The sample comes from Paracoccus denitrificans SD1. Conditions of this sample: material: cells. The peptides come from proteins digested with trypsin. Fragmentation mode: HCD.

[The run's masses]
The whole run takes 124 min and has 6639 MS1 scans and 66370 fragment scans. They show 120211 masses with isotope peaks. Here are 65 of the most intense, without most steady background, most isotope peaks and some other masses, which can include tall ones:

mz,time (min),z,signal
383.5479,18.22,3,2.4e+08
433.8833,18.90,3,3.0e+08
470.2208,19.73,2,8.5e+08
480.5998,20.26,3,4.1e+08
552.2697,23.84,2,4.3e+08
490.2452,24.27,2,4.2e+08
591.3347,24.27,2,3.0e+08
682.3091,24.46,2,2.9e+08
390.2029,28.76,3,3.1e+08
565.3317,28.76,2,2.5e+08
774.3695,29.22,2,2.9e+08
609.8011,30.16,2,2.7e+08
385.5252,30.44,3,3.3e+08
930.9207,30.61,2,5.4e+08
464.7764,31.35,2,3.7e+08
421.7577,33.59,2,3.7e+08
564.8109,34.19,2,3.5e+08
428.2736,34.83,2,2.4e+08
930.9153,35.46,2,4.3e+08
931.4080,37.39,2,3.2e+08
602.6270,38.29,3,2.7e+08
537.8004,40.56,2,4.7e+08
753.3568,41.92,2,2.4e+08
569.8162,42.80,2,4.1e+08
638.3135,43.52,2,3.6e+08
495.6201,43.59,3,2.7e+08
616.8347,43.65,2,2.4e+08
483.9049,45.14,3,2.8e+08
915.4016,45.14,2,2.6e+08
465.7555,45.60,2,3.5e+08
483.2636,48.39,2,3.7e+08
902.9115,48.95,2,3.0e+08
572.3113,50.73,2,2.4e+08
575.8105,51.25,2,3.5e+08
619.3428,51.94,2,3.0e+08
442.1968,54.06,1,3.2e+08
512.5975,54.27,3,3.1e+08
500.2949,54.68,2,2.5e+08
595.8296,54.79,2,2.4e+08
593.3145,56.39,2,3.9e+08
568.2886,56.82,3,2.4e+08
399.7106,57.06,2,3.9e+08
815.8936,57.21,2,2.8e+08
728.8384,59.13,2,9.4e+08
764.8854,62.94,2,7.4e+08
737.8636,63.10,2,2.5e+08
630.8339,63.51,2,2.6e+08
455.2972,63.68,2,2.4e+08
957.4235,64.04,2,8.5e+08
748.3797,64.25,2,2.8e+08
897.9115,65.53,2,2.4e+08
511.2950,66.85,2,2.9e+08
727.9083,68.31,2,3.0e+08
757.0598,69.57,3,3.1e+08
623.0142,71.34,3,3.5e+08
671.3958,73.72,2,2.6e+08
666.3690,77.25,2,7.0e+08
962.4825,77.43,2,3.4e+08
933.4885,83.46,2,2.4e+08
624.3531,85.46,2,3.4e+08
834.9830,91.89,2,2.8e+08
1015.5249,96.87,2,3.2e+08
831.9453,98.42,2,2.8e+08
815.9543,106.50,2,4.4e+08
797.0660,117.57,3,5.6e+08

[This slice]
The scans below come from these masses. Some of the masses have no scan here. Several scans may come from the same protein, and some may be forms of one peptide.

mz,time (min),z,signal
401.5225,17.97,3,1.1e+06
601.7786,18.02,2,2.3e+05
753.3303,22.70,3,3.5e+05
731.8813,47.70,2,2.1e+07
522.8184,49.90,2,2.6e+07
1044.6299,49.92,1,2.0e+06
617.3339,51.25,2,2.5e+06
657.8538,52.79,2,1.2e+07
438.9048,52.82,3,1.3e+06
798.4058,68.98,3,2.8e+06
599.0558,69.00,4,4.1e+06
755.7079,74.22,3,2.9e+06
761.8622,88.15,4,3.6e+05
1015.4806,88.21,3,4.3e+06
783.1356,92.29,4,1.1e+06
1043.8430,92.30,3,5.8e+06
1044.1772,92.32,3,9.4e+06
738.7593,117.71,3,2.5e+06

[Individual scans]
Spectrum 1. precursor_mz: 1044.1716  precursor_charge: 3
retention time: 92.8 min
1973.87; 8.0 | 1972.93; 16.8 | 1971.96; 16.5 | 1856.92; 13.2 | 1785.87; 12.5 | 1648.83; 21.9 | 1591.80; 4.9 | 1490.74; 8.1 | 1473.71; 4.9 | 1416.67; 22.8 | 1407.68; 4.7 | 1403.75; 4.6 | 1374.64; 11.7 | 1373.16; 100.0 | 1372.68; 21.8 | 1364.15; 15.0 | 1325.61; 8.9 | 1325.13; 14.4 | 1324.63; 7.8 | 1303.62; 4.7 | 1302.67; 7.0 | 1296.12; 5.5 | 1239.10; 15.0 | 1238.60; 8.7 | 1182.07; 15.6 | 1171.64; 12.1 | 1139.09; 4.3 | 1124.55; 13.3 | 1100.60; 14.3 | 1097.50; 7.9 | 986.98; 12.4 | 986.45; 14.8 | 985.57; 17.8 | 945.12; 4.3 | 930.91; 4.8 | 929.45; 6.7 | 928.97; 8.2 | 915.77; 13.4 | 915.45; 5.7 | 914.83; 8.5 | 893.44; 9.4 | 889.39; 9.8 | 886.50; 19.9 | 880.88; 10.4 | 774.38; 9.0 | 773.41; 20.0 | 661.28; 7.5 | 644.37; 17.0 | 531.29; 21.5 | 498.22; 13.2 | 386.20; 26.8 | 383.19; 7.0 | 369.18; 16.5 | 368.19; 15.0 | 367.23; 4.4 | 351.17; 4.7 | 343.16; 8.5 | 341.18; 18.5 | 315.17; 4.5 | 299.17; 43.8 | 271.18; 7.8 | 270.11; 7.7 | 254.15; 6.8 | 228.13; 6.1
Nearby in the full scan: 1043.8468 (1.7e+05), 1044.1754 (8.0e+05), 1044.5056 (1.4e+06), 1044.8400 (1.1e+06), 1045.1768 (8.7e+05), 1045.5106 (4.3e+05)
Candidates:
- ANLSPGDLDYIN[Deamidated]AHGTSTMADVIELGAVER (confidence 95%)
Source protein: 3-oxoacyl-[acyl-carrier-protein] synthase 2 (Pden_2904, A1B644)
Interpreted peaks: internal-NL (228.13); internal-PGD (270.11); a3 (271.18); b3 (299.17); internal-NLS (315.17); b4-H2O (368.19); b4-NH3 (369.18); internal-PGDL (383.19); b4 (386.20); internal-PGDLD (498.22); y5 (531.29); y6 (644.37); internal-PGDLDY (661.28); y7 (773.41); y8 (886.50); y17(2+) (893.44); y18(2+) (928.97); y9 (985.57); y10 (1100.60); y21(2+) (1124.55); y11 (1171.64); y22(2+) (1182.07); y23(2+) (1238.60); y23(2+) isotope (1239.10); y24(2+) (1296.12); y12 (1302.67); y25(2+) (1324.63); y25(2+) isotope (1325.13); y26-H2O(2+) (1364.15); y26(2+) (1373.16); y27-H2O(2+) (1407.68); y27(2+) (1416.67); y14-NH3 (1473.71); y14 (1490.74); y15 (1591.80); y16 (1648.83); y17 (1785.87); y18 (1856.92); y19 (1971.96)

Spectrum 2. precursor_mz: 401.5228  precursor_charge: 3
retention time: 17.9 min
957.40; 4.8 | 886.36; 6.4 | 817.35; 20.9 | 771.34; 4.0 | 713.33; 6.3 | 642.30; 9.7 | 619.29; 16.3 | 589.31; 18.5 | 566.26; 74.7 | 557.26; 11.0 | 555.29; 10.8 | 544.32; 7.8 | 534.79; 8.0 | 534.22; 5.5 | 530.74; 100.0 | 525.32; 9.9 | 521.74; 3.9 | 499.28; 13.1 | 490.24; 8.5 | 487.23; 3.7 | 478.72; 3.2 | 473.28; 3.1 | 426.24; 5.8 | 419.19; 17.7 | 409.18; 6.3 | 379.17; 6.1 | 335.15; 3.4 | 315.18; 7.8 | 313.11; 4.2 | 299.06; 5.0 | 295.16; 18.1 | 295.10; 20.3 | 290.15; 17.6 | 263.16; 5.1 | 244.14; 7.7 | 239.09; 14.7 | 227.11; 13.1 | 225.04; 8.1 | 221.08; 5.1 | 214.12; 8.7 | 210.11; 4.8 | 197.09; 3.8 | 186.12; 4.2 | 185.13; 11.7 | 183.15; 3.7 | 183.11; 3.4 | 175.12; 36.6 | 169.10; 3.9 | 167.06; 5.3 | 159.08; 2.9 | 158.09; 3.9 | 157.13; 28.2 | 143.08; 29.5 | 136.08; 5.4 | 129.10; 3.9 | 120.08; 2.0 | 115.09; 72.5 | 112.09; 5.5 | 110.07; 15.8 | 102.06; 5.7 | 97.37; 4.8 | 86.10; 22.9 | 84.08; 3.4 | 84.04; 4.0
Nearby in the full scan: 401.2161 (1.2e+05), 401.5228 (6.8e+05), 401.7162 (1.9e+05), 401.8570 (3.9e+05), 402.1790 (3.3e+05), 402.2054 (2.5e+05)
Candidates:
- AASRPWDEDR (confidence 99%)
Source protein: 3-oxoacyl-[acyl-carrier-protein] synthase 2 (Pden_2904, A1B644)
Interpreted peaks: imm. E-H2O (84.04); imm. E (102.06); imm. R-NH3 (112.09); a2 (115.09); b2 (143.08); y1-NH3 (158.09); internal-AS (159.08); y1 (175.12); internal-SR (244.14); y2 (290.15); internal-ASR (315.18); y6(2+) (409.18); y3 (419.19); y7-NH3(2+) (478.72); y7(2+) (487.23); y8-H2O(2+) (521.74); y8(2+) (530.74); y4 (534.22); y9-H2O(2+) (557.26); y9(2+) (566.26); y6 (817.35)

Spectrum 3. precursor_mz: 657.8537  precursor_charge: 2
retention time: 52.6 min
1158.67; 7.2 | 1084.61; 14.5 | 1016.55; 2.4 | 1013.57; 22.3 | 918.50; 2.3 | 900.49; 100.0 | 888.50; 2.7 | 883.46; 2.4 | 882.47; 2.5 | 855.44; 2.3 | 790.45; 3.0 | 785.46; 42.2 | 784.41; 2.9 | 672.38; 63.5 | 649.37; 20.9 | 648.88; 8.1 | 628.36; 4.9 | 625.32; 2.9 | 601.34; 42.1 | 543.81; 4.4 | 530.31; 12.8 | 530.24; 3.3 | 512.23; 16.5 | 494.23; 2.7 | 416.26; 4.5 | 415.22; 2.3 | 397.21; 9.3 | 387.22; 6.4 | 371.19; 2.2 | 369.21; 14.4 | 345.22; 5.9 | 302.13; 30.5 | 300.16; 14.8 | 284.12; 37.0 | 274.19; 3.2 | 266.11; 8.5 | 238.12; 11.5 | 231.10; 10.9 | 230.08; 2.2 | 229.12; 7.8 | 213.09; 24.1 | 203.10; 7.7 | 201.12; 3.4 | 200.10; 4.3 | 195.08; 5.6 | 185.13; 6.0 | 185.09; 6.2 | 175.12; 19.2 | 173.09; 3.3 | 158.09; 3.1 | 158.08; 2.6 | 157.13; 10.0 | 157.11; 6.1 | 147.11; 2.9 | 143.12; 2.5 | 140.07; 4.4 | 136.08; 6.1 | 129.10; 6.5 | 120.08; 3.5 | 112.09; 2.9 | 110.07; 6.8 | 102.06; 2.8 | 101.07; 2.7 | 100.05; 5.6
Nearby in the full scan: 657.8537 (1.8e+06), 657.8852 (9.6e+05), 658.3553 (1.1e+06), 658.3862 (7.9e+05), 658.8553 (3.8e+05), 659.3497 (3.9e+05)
Candidates:
- ETAIDLAANAAVR (confidence 99%)
Source protein: 3-oxoacyl-[acyl-carrier-protein] synthase 2 (Pden_2904, A1B644)
Interpreted peaks: a1 (102.06); imm. R-NH3 (112.09); y1-H2O (157.11); internal-AI-CO (157.13); y1-NH3 (158.09); internal-TA (173.09); y1 (175.12); internal-AI (185.13); internal-ID-CO (201.12); a2 (203.10); b2-H2O (213.09); internal-ID (229.12); b2 (231.10); y2 (274.19); b3-H2O (284.12); internal-AID (300.16); b3 (302.13); y3 (345.22); internal-DLAA (371.19); a4 (387.22); b4-H2O (397.21); b4 (415.22); y4 (416.26); b5-H2O (512.23); b5 (530.24); y5 (530.31); y6 (601.34); b6-H2O (625.32); y7 (672.38); y8 (785.46); y9-H2O (882.47); y9-NH3 (883.46); y9 (900.49); y10 (1013.57); y11 (1084.61)

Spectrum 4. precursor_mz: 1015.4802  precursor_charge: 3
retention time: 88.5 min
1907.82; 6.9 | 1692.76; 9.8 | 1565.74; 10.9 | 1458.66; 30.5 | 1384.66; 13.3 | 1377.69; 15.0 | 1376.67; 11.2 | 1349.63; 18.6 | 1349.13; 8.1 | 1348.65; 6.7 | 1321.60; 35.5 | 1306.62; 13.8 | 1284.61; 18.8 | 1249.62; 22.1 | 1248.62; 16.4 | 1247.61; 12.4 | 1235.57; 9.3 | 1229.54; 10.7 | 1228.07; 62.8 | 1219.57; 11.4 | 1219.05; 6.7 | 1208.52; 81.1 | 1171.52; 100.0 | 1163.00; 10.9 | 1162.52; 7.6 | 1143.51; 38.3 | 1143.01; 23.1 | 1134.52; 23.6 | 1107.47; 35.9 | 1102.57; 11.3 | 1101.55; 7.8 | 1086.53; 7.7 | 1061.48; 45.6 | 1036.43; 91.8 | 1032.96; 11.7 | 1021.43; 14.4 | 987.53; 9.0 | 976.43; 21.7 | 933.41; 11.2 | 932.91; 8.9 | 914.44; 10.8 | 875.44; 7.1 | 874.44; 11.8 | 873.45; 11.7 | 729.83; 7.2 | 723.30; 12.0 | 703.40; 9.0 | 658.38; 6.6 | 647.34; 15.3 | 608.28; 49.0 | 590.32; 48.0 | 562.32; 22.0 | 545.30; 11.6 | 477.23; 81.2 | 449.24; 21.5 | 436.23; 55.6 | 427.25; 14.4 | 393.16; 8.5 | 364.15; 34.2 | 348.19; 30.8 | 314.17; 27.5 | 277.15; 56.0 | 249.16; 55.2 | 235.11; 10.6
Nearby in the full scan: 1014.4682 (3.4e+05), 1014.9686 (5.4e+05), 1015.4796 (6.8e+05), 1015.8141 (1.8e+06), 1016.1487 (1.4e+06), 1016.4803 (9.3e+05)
Candidates:
- IYAEILGYGLSGDAYHITAPSEDGDGGFR (confidence 99%)
Source protein: 3-oxoacyl-[acyl-carrier-protein] synthase 2 (Pden_2904, A1B644)
Interpreted peaks: internal-YA (235.11); a2 (249.16); b2 (277.15); internal-AEI (314.17); b3 (348.19); internal-YAE (364.15); internal-AEIL (427.25); y4 (436.23); a4 (449.24); b4 (477.23); a5 (562.32); b5 (590.32); y6 (608.28); b6 (703.40); y7 (723.30); y14(2+) (729.83); y18(2+) (932.91); y18(2+) isotope (933.41); y19(2+) (976.43); y20(2+) (1032.96); y10 (1036.43); y21(2+) (1061.48); y11 (1107.47); y22(2+) (1143.01); y22(2+) isotope (1143.51); y23-H2O(2+) (1162.52); y23-NH3(2+) (1163.00); y23(2+) (1171.52); y12 (1208.52); y24-H2O(2+) (1219.05); y24(2+) (1228.07); y25(2+) (1284.61); y13 (1321.60); y26(2+) (1349.13); y26(2+) isotope (1349.63); y14 (1458.66); y16 (1692.76)

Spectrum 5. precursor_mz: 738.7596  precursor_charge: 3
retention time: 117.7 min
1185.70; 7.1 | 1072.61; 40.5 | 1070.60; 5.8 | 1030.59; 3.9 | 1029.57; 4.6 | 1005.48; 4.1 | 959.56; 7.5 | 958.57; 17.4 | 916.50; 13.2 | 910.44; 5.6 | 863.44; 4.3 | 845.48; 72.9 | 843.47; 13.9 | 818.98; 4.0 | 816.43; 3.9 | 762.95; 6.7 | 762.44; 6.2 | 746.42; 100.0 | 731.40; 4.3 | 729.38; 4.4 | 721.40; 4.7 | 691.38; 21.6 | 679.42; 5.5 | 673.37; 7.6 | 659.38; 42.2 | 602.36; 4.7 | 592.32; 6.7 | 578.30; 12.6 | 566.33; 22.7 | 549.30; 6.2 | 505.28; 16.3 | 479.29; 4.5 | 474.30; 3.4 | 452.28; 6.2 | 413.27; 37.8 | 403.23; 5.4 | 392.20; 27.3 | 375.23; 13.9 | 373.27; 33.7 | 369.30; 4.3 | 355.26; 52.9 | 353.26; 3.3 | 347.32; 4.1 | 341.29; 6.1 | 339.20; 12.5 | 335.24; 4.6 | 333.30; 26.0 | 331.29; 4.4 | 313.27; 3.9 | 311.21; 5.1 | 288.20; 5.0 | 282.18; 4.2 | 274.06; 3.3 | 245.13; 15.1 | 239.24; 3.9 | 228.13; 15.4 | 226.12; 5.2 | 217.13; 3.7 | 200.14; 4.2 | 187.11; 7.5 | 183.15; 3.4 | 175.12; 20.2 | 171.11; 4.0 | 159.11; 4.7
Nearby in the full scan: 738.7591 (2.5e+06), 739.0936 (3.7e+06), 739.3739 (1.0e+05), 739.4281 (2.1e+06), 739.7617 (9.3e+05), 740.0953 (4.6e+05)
Candidates:
- VSPFFIPGALINLVSGQVSIR (confidence 99%)
Source protein: 3-oxoacyl-[acyl-carrier-protein] synthase 2 (Pden_2904, A1B644)
Interpreted peaks: a2 (159.11); y1 (175.12); b2 (187.11); internal-IN-CO (200.14); internal-PF-CO (217.13); internal-PGA (226.12); internal-IN (228.13); internal-PF (245.13); y2 (288.20); internal-IPGA (339.20); y3 (375.23); internal-PFF (392.20); internal-PGALI (452.28); y4 (474.30); internal-PFFI (505.28); internal-PGALIN (566.33); b5 (578.30); y5 (602.36); y6 (659.38); b6-H2O (673.37); b6 (691.38); y7-NH3 (729.38); y7 (746.42); y15(2+) (762.44); y15(2+) isotope (762.95); y16(2+) (818.98); y8 (845.48); b9 (916.50); y9 (958.57); b10 (1029.57); y10 (1072.61); y11 (1185.70)

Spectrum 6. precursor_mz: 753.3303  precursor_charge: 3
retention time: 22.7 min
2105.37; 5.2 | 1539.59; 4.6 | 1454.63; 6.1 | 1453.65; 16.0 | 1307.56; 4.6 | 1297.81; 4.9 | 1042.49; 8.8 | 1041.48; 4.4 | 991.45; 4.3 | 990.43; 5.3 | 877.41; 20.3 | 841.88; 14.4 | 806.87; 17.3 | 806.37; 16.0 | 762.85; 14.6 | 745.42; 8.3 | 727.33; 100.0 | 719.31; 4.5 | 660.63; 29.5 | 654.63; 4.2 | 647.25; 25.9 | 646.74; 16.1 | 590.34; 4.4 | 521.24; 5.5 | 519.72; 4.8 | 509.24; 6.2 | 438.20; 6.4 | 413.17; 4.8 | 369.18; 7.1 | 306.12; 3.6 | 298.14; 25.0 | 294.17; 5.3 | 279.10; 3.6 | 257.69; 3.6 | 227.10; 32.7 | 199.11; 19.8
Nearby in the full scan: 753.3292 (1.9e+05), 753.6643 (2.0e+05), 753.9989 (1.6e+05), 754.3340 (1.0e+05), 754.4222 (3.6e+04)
Candidates:
- YDPEAASAPGSGNPCHEASAAQK (confidence 90%)
Source protein: Dermcidin (DCD, P81605, Homo sapiens), a common contaminant
Interpreted peaks: internal-PE-CO (199.11); internal-PE (227.10); b2 (279.10); internal-PEA (298.14); internal-PEAA (369.18); y10(2+) (521.24); y21(3+) (660.63); y15(2+) (727.33); y16(2+) (762.85); y17(2+) (806.37); y17(2+) isotope (806.87); y18(2+) (841.88); y19(2+) (877.41); y21(2+) (990.43); y10 (1041.48); y15 (1453.65)

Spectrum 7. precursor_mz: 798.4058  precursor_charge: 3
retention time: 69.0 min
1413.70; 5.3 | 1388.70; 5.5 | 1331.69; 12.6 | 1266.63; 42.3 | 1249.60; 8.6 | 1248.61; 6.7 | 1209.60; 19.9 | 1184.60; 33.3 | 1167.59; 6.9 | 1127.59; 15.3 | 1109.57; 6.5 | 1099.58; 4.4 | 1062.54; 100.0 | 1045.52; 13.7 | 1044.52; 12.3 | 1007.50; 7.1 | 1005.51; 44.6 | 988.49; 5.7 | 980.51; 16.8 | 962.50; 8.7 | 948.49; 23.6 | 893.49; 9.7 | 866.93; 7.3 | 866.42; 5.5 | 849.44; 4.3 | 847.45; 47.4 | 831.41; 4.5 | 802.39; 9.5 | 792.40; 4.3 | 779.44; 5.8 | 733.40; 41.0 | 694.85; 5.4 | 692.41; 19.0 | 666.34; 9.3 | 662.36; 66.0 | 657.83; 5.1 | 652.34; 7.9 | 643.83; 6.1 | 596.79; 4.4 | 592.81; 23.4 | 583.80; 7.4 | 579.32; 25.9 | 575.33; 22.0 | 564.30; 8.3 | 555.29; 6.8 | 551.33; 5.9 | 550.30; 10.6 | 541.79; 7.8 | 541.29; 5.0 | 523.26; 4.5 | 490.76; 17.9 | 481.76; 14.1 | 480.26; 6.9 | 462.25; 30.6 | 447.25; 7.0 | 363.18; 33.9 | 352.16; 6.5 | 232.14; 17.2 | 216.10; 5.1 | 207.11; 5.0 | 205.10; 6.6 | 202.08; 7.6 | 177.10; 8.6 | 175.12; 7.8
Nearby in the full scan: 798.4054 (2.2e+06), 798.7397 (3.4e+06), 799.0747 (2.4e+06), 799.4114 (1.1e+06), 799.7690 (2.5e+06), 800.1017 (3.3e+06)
Candidates:
- KVDHVLSNSFGFGGTNASLVMGR (confidence 99%)
Source protein: 3-oxoacyl-[acyl-carrier-protein] synthase 2 (Pden_2904, A1B644)
Interpreted peaks: y1 (175.12); internal-FG-CO (177.10); internal-SN (202.08); internal-FG (205.10); internal-TN (216.10); y2 (232.14); internal-VDH (352.16); y3 (363.18); b8(2+) (447.25); y4 (462.25); b4 (480.26); b9-H2O(2+) (481.76); b9(2+) (490.76); y11-NH3(2+) (523.26); a5 (551.33); b10-H2O(2+) (555.29); b10(2+) (564.30); y5 (575.33); b5 (579.32); b11-H2O(2+) (583.80); b11(2+) (592.81); y12-NH3(2+) (596.79); b12-NH3(2+) (657.83); y6 (662.36); b12(2+) (666.34); b6 (692.41); b13(2+) (694.85); y7 (733.40); b7 (779.44); parent-H2O(3+) (792.40); y8 (847.45); b17(2+) (866.42); b17(2+) isotope (866.93); b8 (893.49); y9 (948.49); b9-H2O (962.50); b9 (980.51); y10-NH3 (988.49); y10 (1005.51); b20-NH3(2+) (1007.50); y11-H2O (1044.52); y11-NH3 (1045.52); y11 (1062.54); a10 (1099.58); b10-H2O (1109.57); b10 (1127.59); b11 (1184.60); y12 (1209.60); y13-H2O (1248.61); y13-NH3 (1249.60); y13 (1266.63); b12 (1331.69); b13 (1388.70); y14 (1413.70)

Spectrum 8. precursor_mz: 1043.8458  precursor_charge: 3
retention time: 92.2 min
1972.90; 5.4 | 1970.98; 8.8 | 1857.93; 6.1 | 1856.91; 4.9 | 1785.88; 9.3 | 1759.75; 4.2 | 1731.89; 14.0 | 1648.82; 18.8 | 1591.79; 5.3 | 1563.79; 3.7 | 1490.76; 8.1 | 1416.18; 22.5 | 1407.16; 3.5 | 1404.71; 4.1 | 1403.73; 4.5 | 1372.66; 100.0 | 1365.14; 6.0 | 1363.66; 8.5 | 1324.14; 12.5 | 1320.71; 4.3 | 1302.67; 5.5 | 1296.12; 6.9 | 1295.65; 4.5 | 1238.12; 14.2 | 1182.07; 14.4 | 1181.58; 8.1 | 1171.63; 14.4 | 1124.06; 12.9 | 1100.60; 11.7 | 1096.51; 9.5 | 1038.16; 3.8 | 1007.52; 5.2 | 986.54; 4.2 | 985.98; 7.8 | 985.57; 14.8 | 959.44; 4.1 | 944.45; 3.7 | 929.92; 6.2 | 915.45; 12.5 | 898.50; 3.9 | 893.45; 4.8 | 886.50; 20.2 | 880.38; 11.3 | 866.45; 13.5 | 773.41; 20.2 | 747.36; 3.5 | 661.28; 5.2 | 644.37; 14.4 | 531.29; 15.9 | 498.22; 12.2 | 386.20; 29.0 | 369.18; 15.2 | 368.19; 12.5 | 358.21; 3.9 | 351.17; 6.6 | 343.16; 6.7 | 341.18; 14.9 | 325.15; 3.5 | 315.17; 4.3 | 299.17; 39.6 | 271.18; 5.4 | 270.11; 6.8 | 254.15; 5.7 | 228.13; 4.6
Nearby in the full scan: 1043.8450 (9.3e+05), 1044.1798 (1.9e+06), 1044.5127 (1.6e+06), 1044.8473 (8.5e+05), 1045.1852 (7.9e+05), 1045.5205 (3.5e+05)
Against scan 1, this peptide measures about 0.98 Da lighter. Recurring here: that scan's y11, y12, y14, y15, y16, y17, y17(2+) and y18. Shifted by that mass, divided by the ion's charge: scan 1's y19 to 1970.98, y21(2+) to 1124.06, y22(2+) to 1181.58, y23(2+) to 1238.12, y25(2+) to 1324.14.
Candidates:
- ANLSPGDLDYINAHGTSTMADVIELGAVER (confidence 99%)
Source protein: 3-oxoacyl-[acyl-carrier-protein] synthase 2 (Pden_2904, A1B644)
Interpreted peaks: internal-NL (228.13); internal-PGD (270.11); a3 (271.18); b3 (299.17); internal-NLS (315.17); a4 (358.21); b4-H2O (368.19); b4-NH3 (369.18); b4 (386.20); internal-PGDLD (498.22); y5 (531.29); y6 (644.37); internal-PGDLDY (661.28); y7 (773.41); y8 (886.50); y17(2+) (893.45); y27(3+) (944.45); y9 (985.57); y19(2+) (985.98); parent-NH3(3+) (1038.16); y10 (1100.60); y21(2+) (1124.06); y11 (1171.63); y22(2+) (1181.58); y23(2+) (1238.12); y12 (1302.67); y25(2+) (1324.14); y26-H2O(2+) (1363.66); y26(2+) (1372.66); y13 (1403.73); y27-H2O(2+) (1407.16); y27(2+) (1416.18); y14 (1490.76); y15 (1591.79); y16 (1648.82); y17 (1785.88); y18 (1856.91); y19 (1970.98)

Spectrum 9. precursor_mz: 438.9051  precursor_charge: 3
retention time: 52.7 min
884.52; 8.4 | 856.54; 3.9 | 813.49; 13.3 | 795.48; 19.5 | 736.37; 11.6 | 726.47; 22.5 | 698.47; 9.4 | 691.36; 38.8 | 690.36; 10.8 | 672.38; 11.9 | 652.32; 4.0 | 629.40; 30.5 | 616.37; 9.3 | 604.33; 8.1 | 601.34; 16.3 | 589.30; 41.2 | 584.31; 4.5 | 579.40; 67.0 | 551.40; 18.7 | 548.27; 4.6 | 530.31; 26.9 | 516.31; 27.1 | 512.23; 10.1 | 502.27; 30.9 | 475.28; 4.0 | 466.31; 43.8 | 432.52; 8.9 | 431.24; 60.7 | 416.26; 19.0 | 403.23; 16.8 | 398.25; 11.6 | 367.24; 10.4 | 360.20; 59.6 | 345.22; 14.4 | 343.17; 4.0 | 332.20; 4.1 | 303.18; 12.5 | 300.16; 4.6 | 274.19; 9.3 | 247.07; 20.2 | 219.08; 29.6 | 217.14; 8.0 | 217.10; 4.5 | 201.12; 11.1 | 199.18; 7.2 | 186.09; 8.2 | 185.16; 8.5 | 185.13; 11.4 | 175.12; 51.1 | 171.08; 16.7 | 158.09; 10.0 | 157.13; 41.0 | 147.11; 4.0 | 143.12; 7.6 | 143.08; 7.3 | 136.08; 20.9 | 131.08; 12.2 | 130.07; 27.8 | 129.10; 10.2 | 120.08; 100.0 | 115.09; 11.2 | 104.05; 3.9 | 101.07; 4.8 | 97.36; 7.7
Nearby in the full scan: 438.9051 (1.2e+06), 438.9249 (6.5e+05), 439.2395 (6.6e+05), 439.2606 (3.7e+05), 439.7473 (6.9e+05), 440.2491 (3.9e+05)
Same neutral mass as scan 3, in a different charge state and at about the same time. Shared peaks include that scan's y1, y2, y3, y4, y5, y6 and y7.
Candidates:
- ETAIDLAANAAVR (confidence 90%)
Source protein: 3-oxoacyl-[acyl-carrier-protein] synthase 2 (Pden_2904, A1B644)
Interpreted peaks: y1-NH3 (158.09); y1 (175.12); y2 (274.19); y3 (345.22); y4 (416.26); b5-H2O (512.23); y5 (530.31); y6-NH3 (584.31); y6 (601.34); y7 (672.38)
Likely co-fragmented peptide: RPLVLFSAAGGAR/3 at m/z 438.93, with y3 (303.18); y4 (360.20); b3 (367.24); y5 (431.24); b4 (466.31); y6 (502.27); b5 (579.40); y7 (589.30); b6 (726.47); y8 (736.37)

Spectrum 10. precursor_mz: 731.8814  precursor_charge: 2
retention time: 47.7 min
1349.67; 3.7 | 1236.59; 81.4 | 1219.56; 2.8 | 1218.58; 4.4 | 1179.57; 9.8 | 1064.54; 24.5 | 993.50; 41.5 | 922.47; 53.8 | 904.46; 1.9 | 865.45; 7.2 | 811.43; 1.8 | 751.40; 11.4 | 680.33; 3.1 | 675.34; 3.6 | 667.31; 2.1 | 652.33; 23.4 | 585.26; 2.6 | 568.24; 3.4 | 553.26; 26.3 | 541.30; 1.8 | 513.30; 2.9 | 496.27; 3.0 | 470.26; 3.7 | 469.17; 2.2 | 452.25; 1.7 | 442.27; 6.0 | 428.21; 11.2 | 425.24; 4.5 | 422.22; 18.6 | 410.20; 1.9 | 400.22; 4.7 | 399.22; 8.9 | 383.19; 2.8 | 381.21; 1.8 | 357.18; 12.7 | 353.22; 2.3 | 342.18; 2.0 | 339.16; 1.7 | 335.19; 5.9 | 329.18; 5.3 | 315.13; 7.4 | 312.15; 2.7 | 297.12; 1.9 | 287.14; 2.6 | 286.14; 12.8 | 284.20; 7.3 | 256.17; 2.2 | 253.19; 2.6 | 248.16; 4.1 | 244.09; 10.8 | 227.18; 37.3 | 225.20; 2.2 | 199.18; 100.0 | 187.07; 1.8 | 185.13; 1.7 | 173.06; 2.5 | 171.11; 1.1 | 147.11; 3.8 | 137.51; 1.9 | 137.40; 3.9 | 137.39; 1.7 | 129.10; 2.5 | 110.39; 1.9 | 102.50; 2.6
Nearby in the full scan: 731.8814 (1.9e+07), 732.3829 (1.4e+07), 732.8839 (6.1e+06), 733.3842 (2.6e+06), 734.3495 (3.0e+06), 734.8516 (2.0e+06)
Candidates:
- LLGDAAGNVVMSSTK (confidence 99%)
Source protein: 3-oxoacyl-[acyl-carrier-protein] synthase 2 (Pden_2904, A1B644)
Interpreted peaks: y1-H2O (129.10); y1 (147.11); internal-LG (171.11); internal-GD (173.06); internal-DA (187.07); a2 (199.18); b2 (227.18); internal-GDA (244.09); y2 (248.16); b3 (284.20); internal-LGD (286.14); internal-GDAA (315.13); y3 (335.19); internal-AGNV (342.18); internal-LGDA (357.18); b4-H2O (381.21); b4 (399.22); y4 (422.22); a5 (442.27); b5-H2O (452.25); b5 (470.26); a6 (513.30); b6 (541.30); y5 (553.26); y6 (652.33); y14(2+) (675.34); y7 (751.40); b9 (811.43); y8 (865.45); y9-H2O (904.46); y9 (922.47); y10 (993.50); y11 (1064.54); y12 (1179.57); y13-H2O (1218.58); y13-NH3 (1219.56); y13 (1236.59); y14 (1349.67)

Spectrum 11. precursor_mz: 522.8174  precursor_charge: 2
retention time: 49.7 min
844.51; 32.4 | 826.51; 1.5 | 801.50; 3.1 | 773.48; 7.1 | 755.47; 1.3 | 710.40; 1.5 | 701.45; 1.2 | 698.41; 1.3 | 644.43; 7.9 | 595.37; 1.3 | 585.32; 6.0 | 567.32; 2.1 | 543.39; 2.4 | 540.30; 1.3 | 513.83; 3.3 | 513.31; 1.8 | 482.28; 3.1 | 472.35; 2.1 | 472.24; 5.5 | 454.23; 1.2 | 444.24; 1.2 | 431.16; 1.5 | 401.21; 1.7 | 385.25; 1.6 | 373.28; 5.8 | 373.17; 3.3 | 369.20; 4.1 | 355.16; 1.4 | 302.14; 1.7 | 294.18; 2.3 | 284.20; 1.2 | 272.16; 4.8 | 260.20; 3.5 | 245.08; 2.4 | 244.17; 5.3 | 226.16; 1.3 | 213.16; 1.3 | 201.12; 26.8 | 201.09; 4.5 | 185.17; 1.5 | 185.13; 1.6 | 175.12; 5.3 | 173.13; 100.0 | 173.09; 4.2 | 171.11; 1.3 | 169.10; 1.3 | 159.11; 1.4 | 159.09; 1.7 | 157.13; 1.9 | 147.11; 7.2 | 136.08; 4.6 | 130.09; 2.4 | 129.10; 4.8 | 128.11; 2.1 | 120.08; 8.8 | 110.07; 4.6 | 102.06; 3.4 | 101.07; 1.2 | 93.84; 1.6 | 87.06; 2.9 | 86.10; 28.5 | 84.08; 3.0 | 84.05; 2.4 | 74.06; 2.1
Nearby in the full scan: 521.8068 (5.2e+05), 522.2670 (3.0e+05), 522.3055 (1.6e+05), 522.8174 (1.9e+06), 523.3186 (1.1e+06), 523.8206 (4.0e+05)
Candidates:
- SIAETAVLIK (confidence 99%)
Source protein: 3-oxoacyl-[acyl-carrier-protein] synthase 2 (Pden_2904, A1B644)
Interpreted peaks: imm. T (74.06); imm. E-H2O (84.05); imm. K-NH3 (84.08); imm. L/I (86.10); imm. E (102.06); y1-H2O (129.10); y1-NH3 (130.09); y1 (147.11); internal-IA-CO (157.13); internal-AV (171.11); a2 (173.13); internal-IA (185.13); internal-VL-CO (185.17); internal-AE (201.09); b2 (201.12); internal-VL (213.16); a3 (244.17); y2 (260.20); b3 (272.16); internal-AVL (284.20); internal-AET (302.14); internal-AETA (373.17); y3 (373.28); internal-TAVL (385.25); b4 (401.21); y4 (472.35); y5 (543.39); y6 (644.43); y7-H2O (755.47); y7 (773.48); y8-H2O (826.51); y8 (844.51)
Likely co-fragmented peptide: EGFDLLGHR/2 at m/z 522.27, with y1 (175.12); y3 (369.20); y4 (482.28); y5 (595.37); y6 (710.40)

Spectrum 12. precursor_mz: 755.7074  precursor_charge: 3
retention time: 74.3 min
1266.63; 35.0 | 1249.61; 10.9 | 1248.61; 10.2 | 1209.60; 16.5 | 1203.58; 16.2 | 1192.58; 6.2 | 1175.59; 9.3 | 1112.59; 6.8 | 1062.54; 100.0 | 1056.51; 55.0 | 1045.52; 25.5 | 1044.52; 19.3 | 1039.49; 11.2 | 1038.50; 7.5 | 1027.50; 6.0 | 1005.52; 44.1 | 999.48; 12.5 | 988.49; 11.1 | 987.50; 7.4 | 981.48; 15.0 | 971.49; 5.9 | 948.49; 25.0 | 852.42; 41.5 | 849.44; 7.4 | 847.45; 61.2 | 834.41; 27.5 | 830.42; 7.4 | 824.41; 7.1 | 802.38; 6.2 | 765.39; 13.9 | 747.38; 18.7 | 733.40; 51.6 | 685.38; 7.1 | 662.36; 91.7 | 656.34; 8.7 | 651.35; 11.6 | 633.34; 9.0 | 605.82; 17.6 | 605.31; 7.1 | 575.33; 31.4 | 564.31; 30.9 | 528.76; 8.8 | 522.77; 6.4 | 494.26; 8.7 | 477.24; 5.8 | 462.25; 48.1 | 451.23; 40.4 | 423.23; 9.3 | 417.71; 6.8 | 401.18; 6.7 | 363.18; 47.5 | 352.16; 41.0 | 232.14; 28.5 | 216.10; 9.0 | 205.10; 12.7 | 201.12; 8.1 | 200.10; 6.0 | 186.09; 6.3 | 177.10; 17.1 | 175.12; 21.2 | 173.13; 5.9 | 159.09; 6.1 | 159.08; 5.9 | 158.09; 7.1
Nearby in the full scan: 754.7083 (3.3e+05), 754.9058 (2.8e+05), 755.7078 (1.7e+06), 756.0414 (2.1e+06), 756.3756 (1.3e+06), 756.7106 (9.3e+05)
Relative to scan 7, the neutral mass is about 128.10 Da lighter. Shared peaks include scan 7's y6, y7, y8, y9, y10, y11, y12 and y13. Moved by the same mass: that scan's b4 to 352.16 (b3 here), b5 to 451.23 (b4 here), b6 to 564.31 (b5 here), b7 to 651.35 (b6 here), b8 to 765.39 (b7 here).
Candidates:
- VDHVLSNSFGFGGTNASLVMGR (confidence 99%)
Source protein: 3-oxoacyl-[acyl-carrier-protein] synthase 2 (Pden_2904, A1B644)
Interpreted peaks: y1-NH3 (158.09); internal-GT (159.08); internal-LS-CO (173.13); y1 (175.12); internal-FG-CO (177.10); internal-NA (186.09); internal-LS (201.12); internal-FG (205.10); internal-TN (216.10); y2 (232.14); b3 (352.16); y3 (363.18); b8-H2O(2+) (417.71); a4 (423.23); b4 (451.23); y4 (462.25); y10-H2O(2+) (494.26); y11-H2O(2+) (522.77); b10(2+) (528.76); b5 (564.31); y5 (575.33); y12(2+) (605.31); b6-H2O (633.34); b6 (651.35); y6 (662.36); y7 (733.40); b7-H2O (747.38); b7 (765.39); b16(2+) (802.38); y8-NH3 (830.42); b8-H2O (834.41); y8 (847.45); b8 (852.42); y9 (948.49); a9 (971.49); b9-H2O (981.48); y10-H2O (987.50); y10-NH3 (988.49); b9 (999.48); y10 (1005.52); b10-H2O (1038.50); b10-NH3 (1039.49); y11-H2O (1044.52); y11-NH3 (1045.52); b10 (1056.51); y11 (1062.54); a11 (1175.59); y12-NH3 (1192.58); b11 (1203.58); y12 (1209.60); y13-H2O (1248.61); y13-NH3 (1249.61); y13 (1266.63)

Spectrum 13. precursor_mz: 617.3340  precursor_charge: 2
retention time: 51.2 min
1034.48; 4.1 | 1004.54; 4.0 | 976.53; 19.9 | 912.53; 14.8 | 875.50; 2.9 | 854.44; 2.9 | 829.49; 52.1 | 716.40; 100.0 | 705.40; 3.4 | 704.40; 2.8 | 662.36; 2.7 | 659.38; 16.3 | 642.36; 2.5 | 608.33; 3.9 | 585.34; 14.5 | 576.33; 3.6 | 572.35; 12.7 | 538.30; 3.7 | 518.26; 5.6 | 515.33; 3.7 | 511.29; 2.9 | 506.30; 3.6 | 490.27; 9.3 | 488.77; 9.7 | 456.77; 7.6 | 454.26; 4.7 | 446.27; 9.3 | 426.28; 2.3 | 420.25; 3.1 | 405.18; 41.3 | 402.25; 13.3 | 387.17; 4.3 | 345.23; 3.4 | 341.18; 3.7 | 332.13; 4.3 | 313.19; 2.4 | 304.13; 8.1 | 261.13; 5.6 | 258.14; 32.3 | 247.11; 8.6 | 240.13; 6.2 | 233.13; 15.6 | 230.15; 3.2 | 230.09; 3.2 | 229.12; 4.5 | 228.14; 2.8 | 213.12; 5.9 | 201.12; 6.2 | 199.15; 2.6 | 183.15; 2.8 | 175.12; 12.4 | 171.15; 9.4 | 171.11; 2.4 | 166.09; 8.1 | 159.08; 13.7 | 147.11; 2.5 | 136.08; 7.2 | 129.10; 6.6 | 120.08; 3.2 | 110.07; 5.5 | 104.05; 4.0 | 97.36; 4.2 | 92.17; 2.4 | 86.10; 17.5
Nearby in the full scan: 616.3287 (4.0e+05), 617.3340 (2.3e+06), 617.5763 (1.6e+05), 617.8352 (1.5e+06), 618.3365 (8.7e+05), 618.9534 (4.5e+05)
Candidates:
- TGVM[Oxidation]IGSGIGGLR (confidence 99%)
Source protein: 3-oxoacyl-[acyl-carrier-protein] synthase 2 (Pden_2904, A1B644)
Interpreted peaks: imm. L/I (86.10); imm. M (104.05); b2 (159.08); internal-IG (171.11); y1 (175.12); internal-GIG (228.14); a3 (230.15); internal-M[Oxidation]I-CO (233.13); b3-H2O (240.13); internal-VM[Oxidation] (247.11); b3 (258.14); internal-M[Oxidation]I (261.13); internal-GVM[Oxidation] (304.13); b4-CH4SO (341.18); y3 (345.23); b4-H2O (387.17); y4 (402.25); b4 (405.18); b5-CH4SO (454.26); y10-CH4SO(2+) (456.77); y10(2+) (488.77); a5 (490.27); y11-CH4SO(2+) (506.30); b6-CH4SO (511.29); y5 (515.33); b5 (518.26); y11(2+) (538.30); y6 (572.35); parent-CH4SO(2+) (585.34); parent-H2O(2+) (608.33); y7-NH3 (642.36); y7 (659.38); y8 (716.40); y9 (829.49); y10-CH4SO (912.53); y10 (976.53)

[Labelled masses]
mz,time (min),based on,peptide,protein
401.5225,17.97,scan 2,AASRPWDEDR,3-oxoacyl-[acyl-carrier-protein] synthase 2 (A1B644)
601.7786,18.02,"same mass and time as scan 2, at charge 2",AASRPWDEDR,3-oxoacyl-[acyl-carrier-protein] synthase 2 (A1B644)
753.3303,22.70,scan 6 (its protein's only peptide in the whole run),YDPEAASAPGSGNPCHEASAAQK,"DCD of Homo sapiens, a contaminant (rests on one peptide)"
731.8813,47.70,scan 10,LLGDAAGNVVMSSTK,3-oxoacyl-[acyl-carrier-protein] synthase 2 (A1B644)
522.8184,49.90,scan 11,SIAETAVLIK,3-oxoacyl-[acyl-carrier-protein] synthase 2 (A1B644)
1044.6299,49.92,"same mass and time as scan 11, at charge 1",SIAETAVLIK,3-oxoacyl-[acyl-carrier-protein] synthase 2 (A1B644)
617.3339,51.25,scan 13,TGVM[Oxidation]IGSGIGGLR,3-oxoacyl-[acyl-carrier-protein] synthase 2 (A1B644)
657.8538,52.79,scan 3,ETAIDLAANAAVR,3-oxoacyl-[acyl-carrier-protein] synthase 2 (A1B644)
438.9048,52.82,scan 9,ETAIDLAANAAVR,3-oxoacyl-[acyl-carrier-protein] synthase 2 (A1B644)
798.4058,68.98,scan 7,KVDHVLSNSFGFGGTNASLVMGR,3-oxoacyl-[acyl-carrier-protein] synthase 2 (A1B644)
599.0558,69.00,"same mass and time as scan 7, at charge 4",KVDHVLSNSFGFGGTNASLVMGR,3-oxoacyl-[acyl-carrier-protein] synthase 2 (A1B644)
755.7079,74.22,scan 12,VDHVLSNSFGFGGTNASLVMGR,3-oxoacyl-[acyl-carrier-protein] synthase 2 (A1B644)
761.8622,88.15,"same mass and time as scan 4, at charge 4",IYAEILGYGLSGDAYHITAPSEDGDGGFR,3-oxoacyl-[acyl-carrier-protein] synthase 2 (A1B644)
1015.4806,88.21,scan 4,IYAEILGYGLSGDAYHITAPSEDGDGGFR,3-oxoacyl-[acyl-carrier-protein] synthase 2 (A1B644)
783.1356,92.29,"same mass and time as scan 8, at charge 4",ANLSPGDLDYINAHGTSTMADVIELGAVER,3-oxoacyl-[acyl-carrier-protein] synthase 2 (A1B644)
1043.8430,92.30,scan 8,ANLSPGDLDYINAHGTSTMADVIELGAVER,3-oxoacyl-[acyl-carrier-protein] synthase 2 (A1B644)
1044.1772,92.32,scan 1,ANLSPGDLDYIN[Deamidated]AHGTSTMADVIELGAVER,3-oxoacyl-[acyl-carrier-protein] synthase 2 (A1B644)
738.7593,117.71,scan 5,VSPFFIPGALINLVSGQVSIR,3-oxoacyl-[acyl-carrier-protein] synthase 2 (A1B644)

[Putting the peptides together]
- Scans 1, 2, 3, 4, 5, 7, 8, 9, 10, 11, 12 and 13: 10 peptides of 3-oxoacyl-[acyl-carrier-protein] synthase 2 (Pden_2904, A1B644). These scans cover residues 107-129, 136-156, 225-234, 261-289, 298-342, 381-393 and 395-417 of its 420 residues.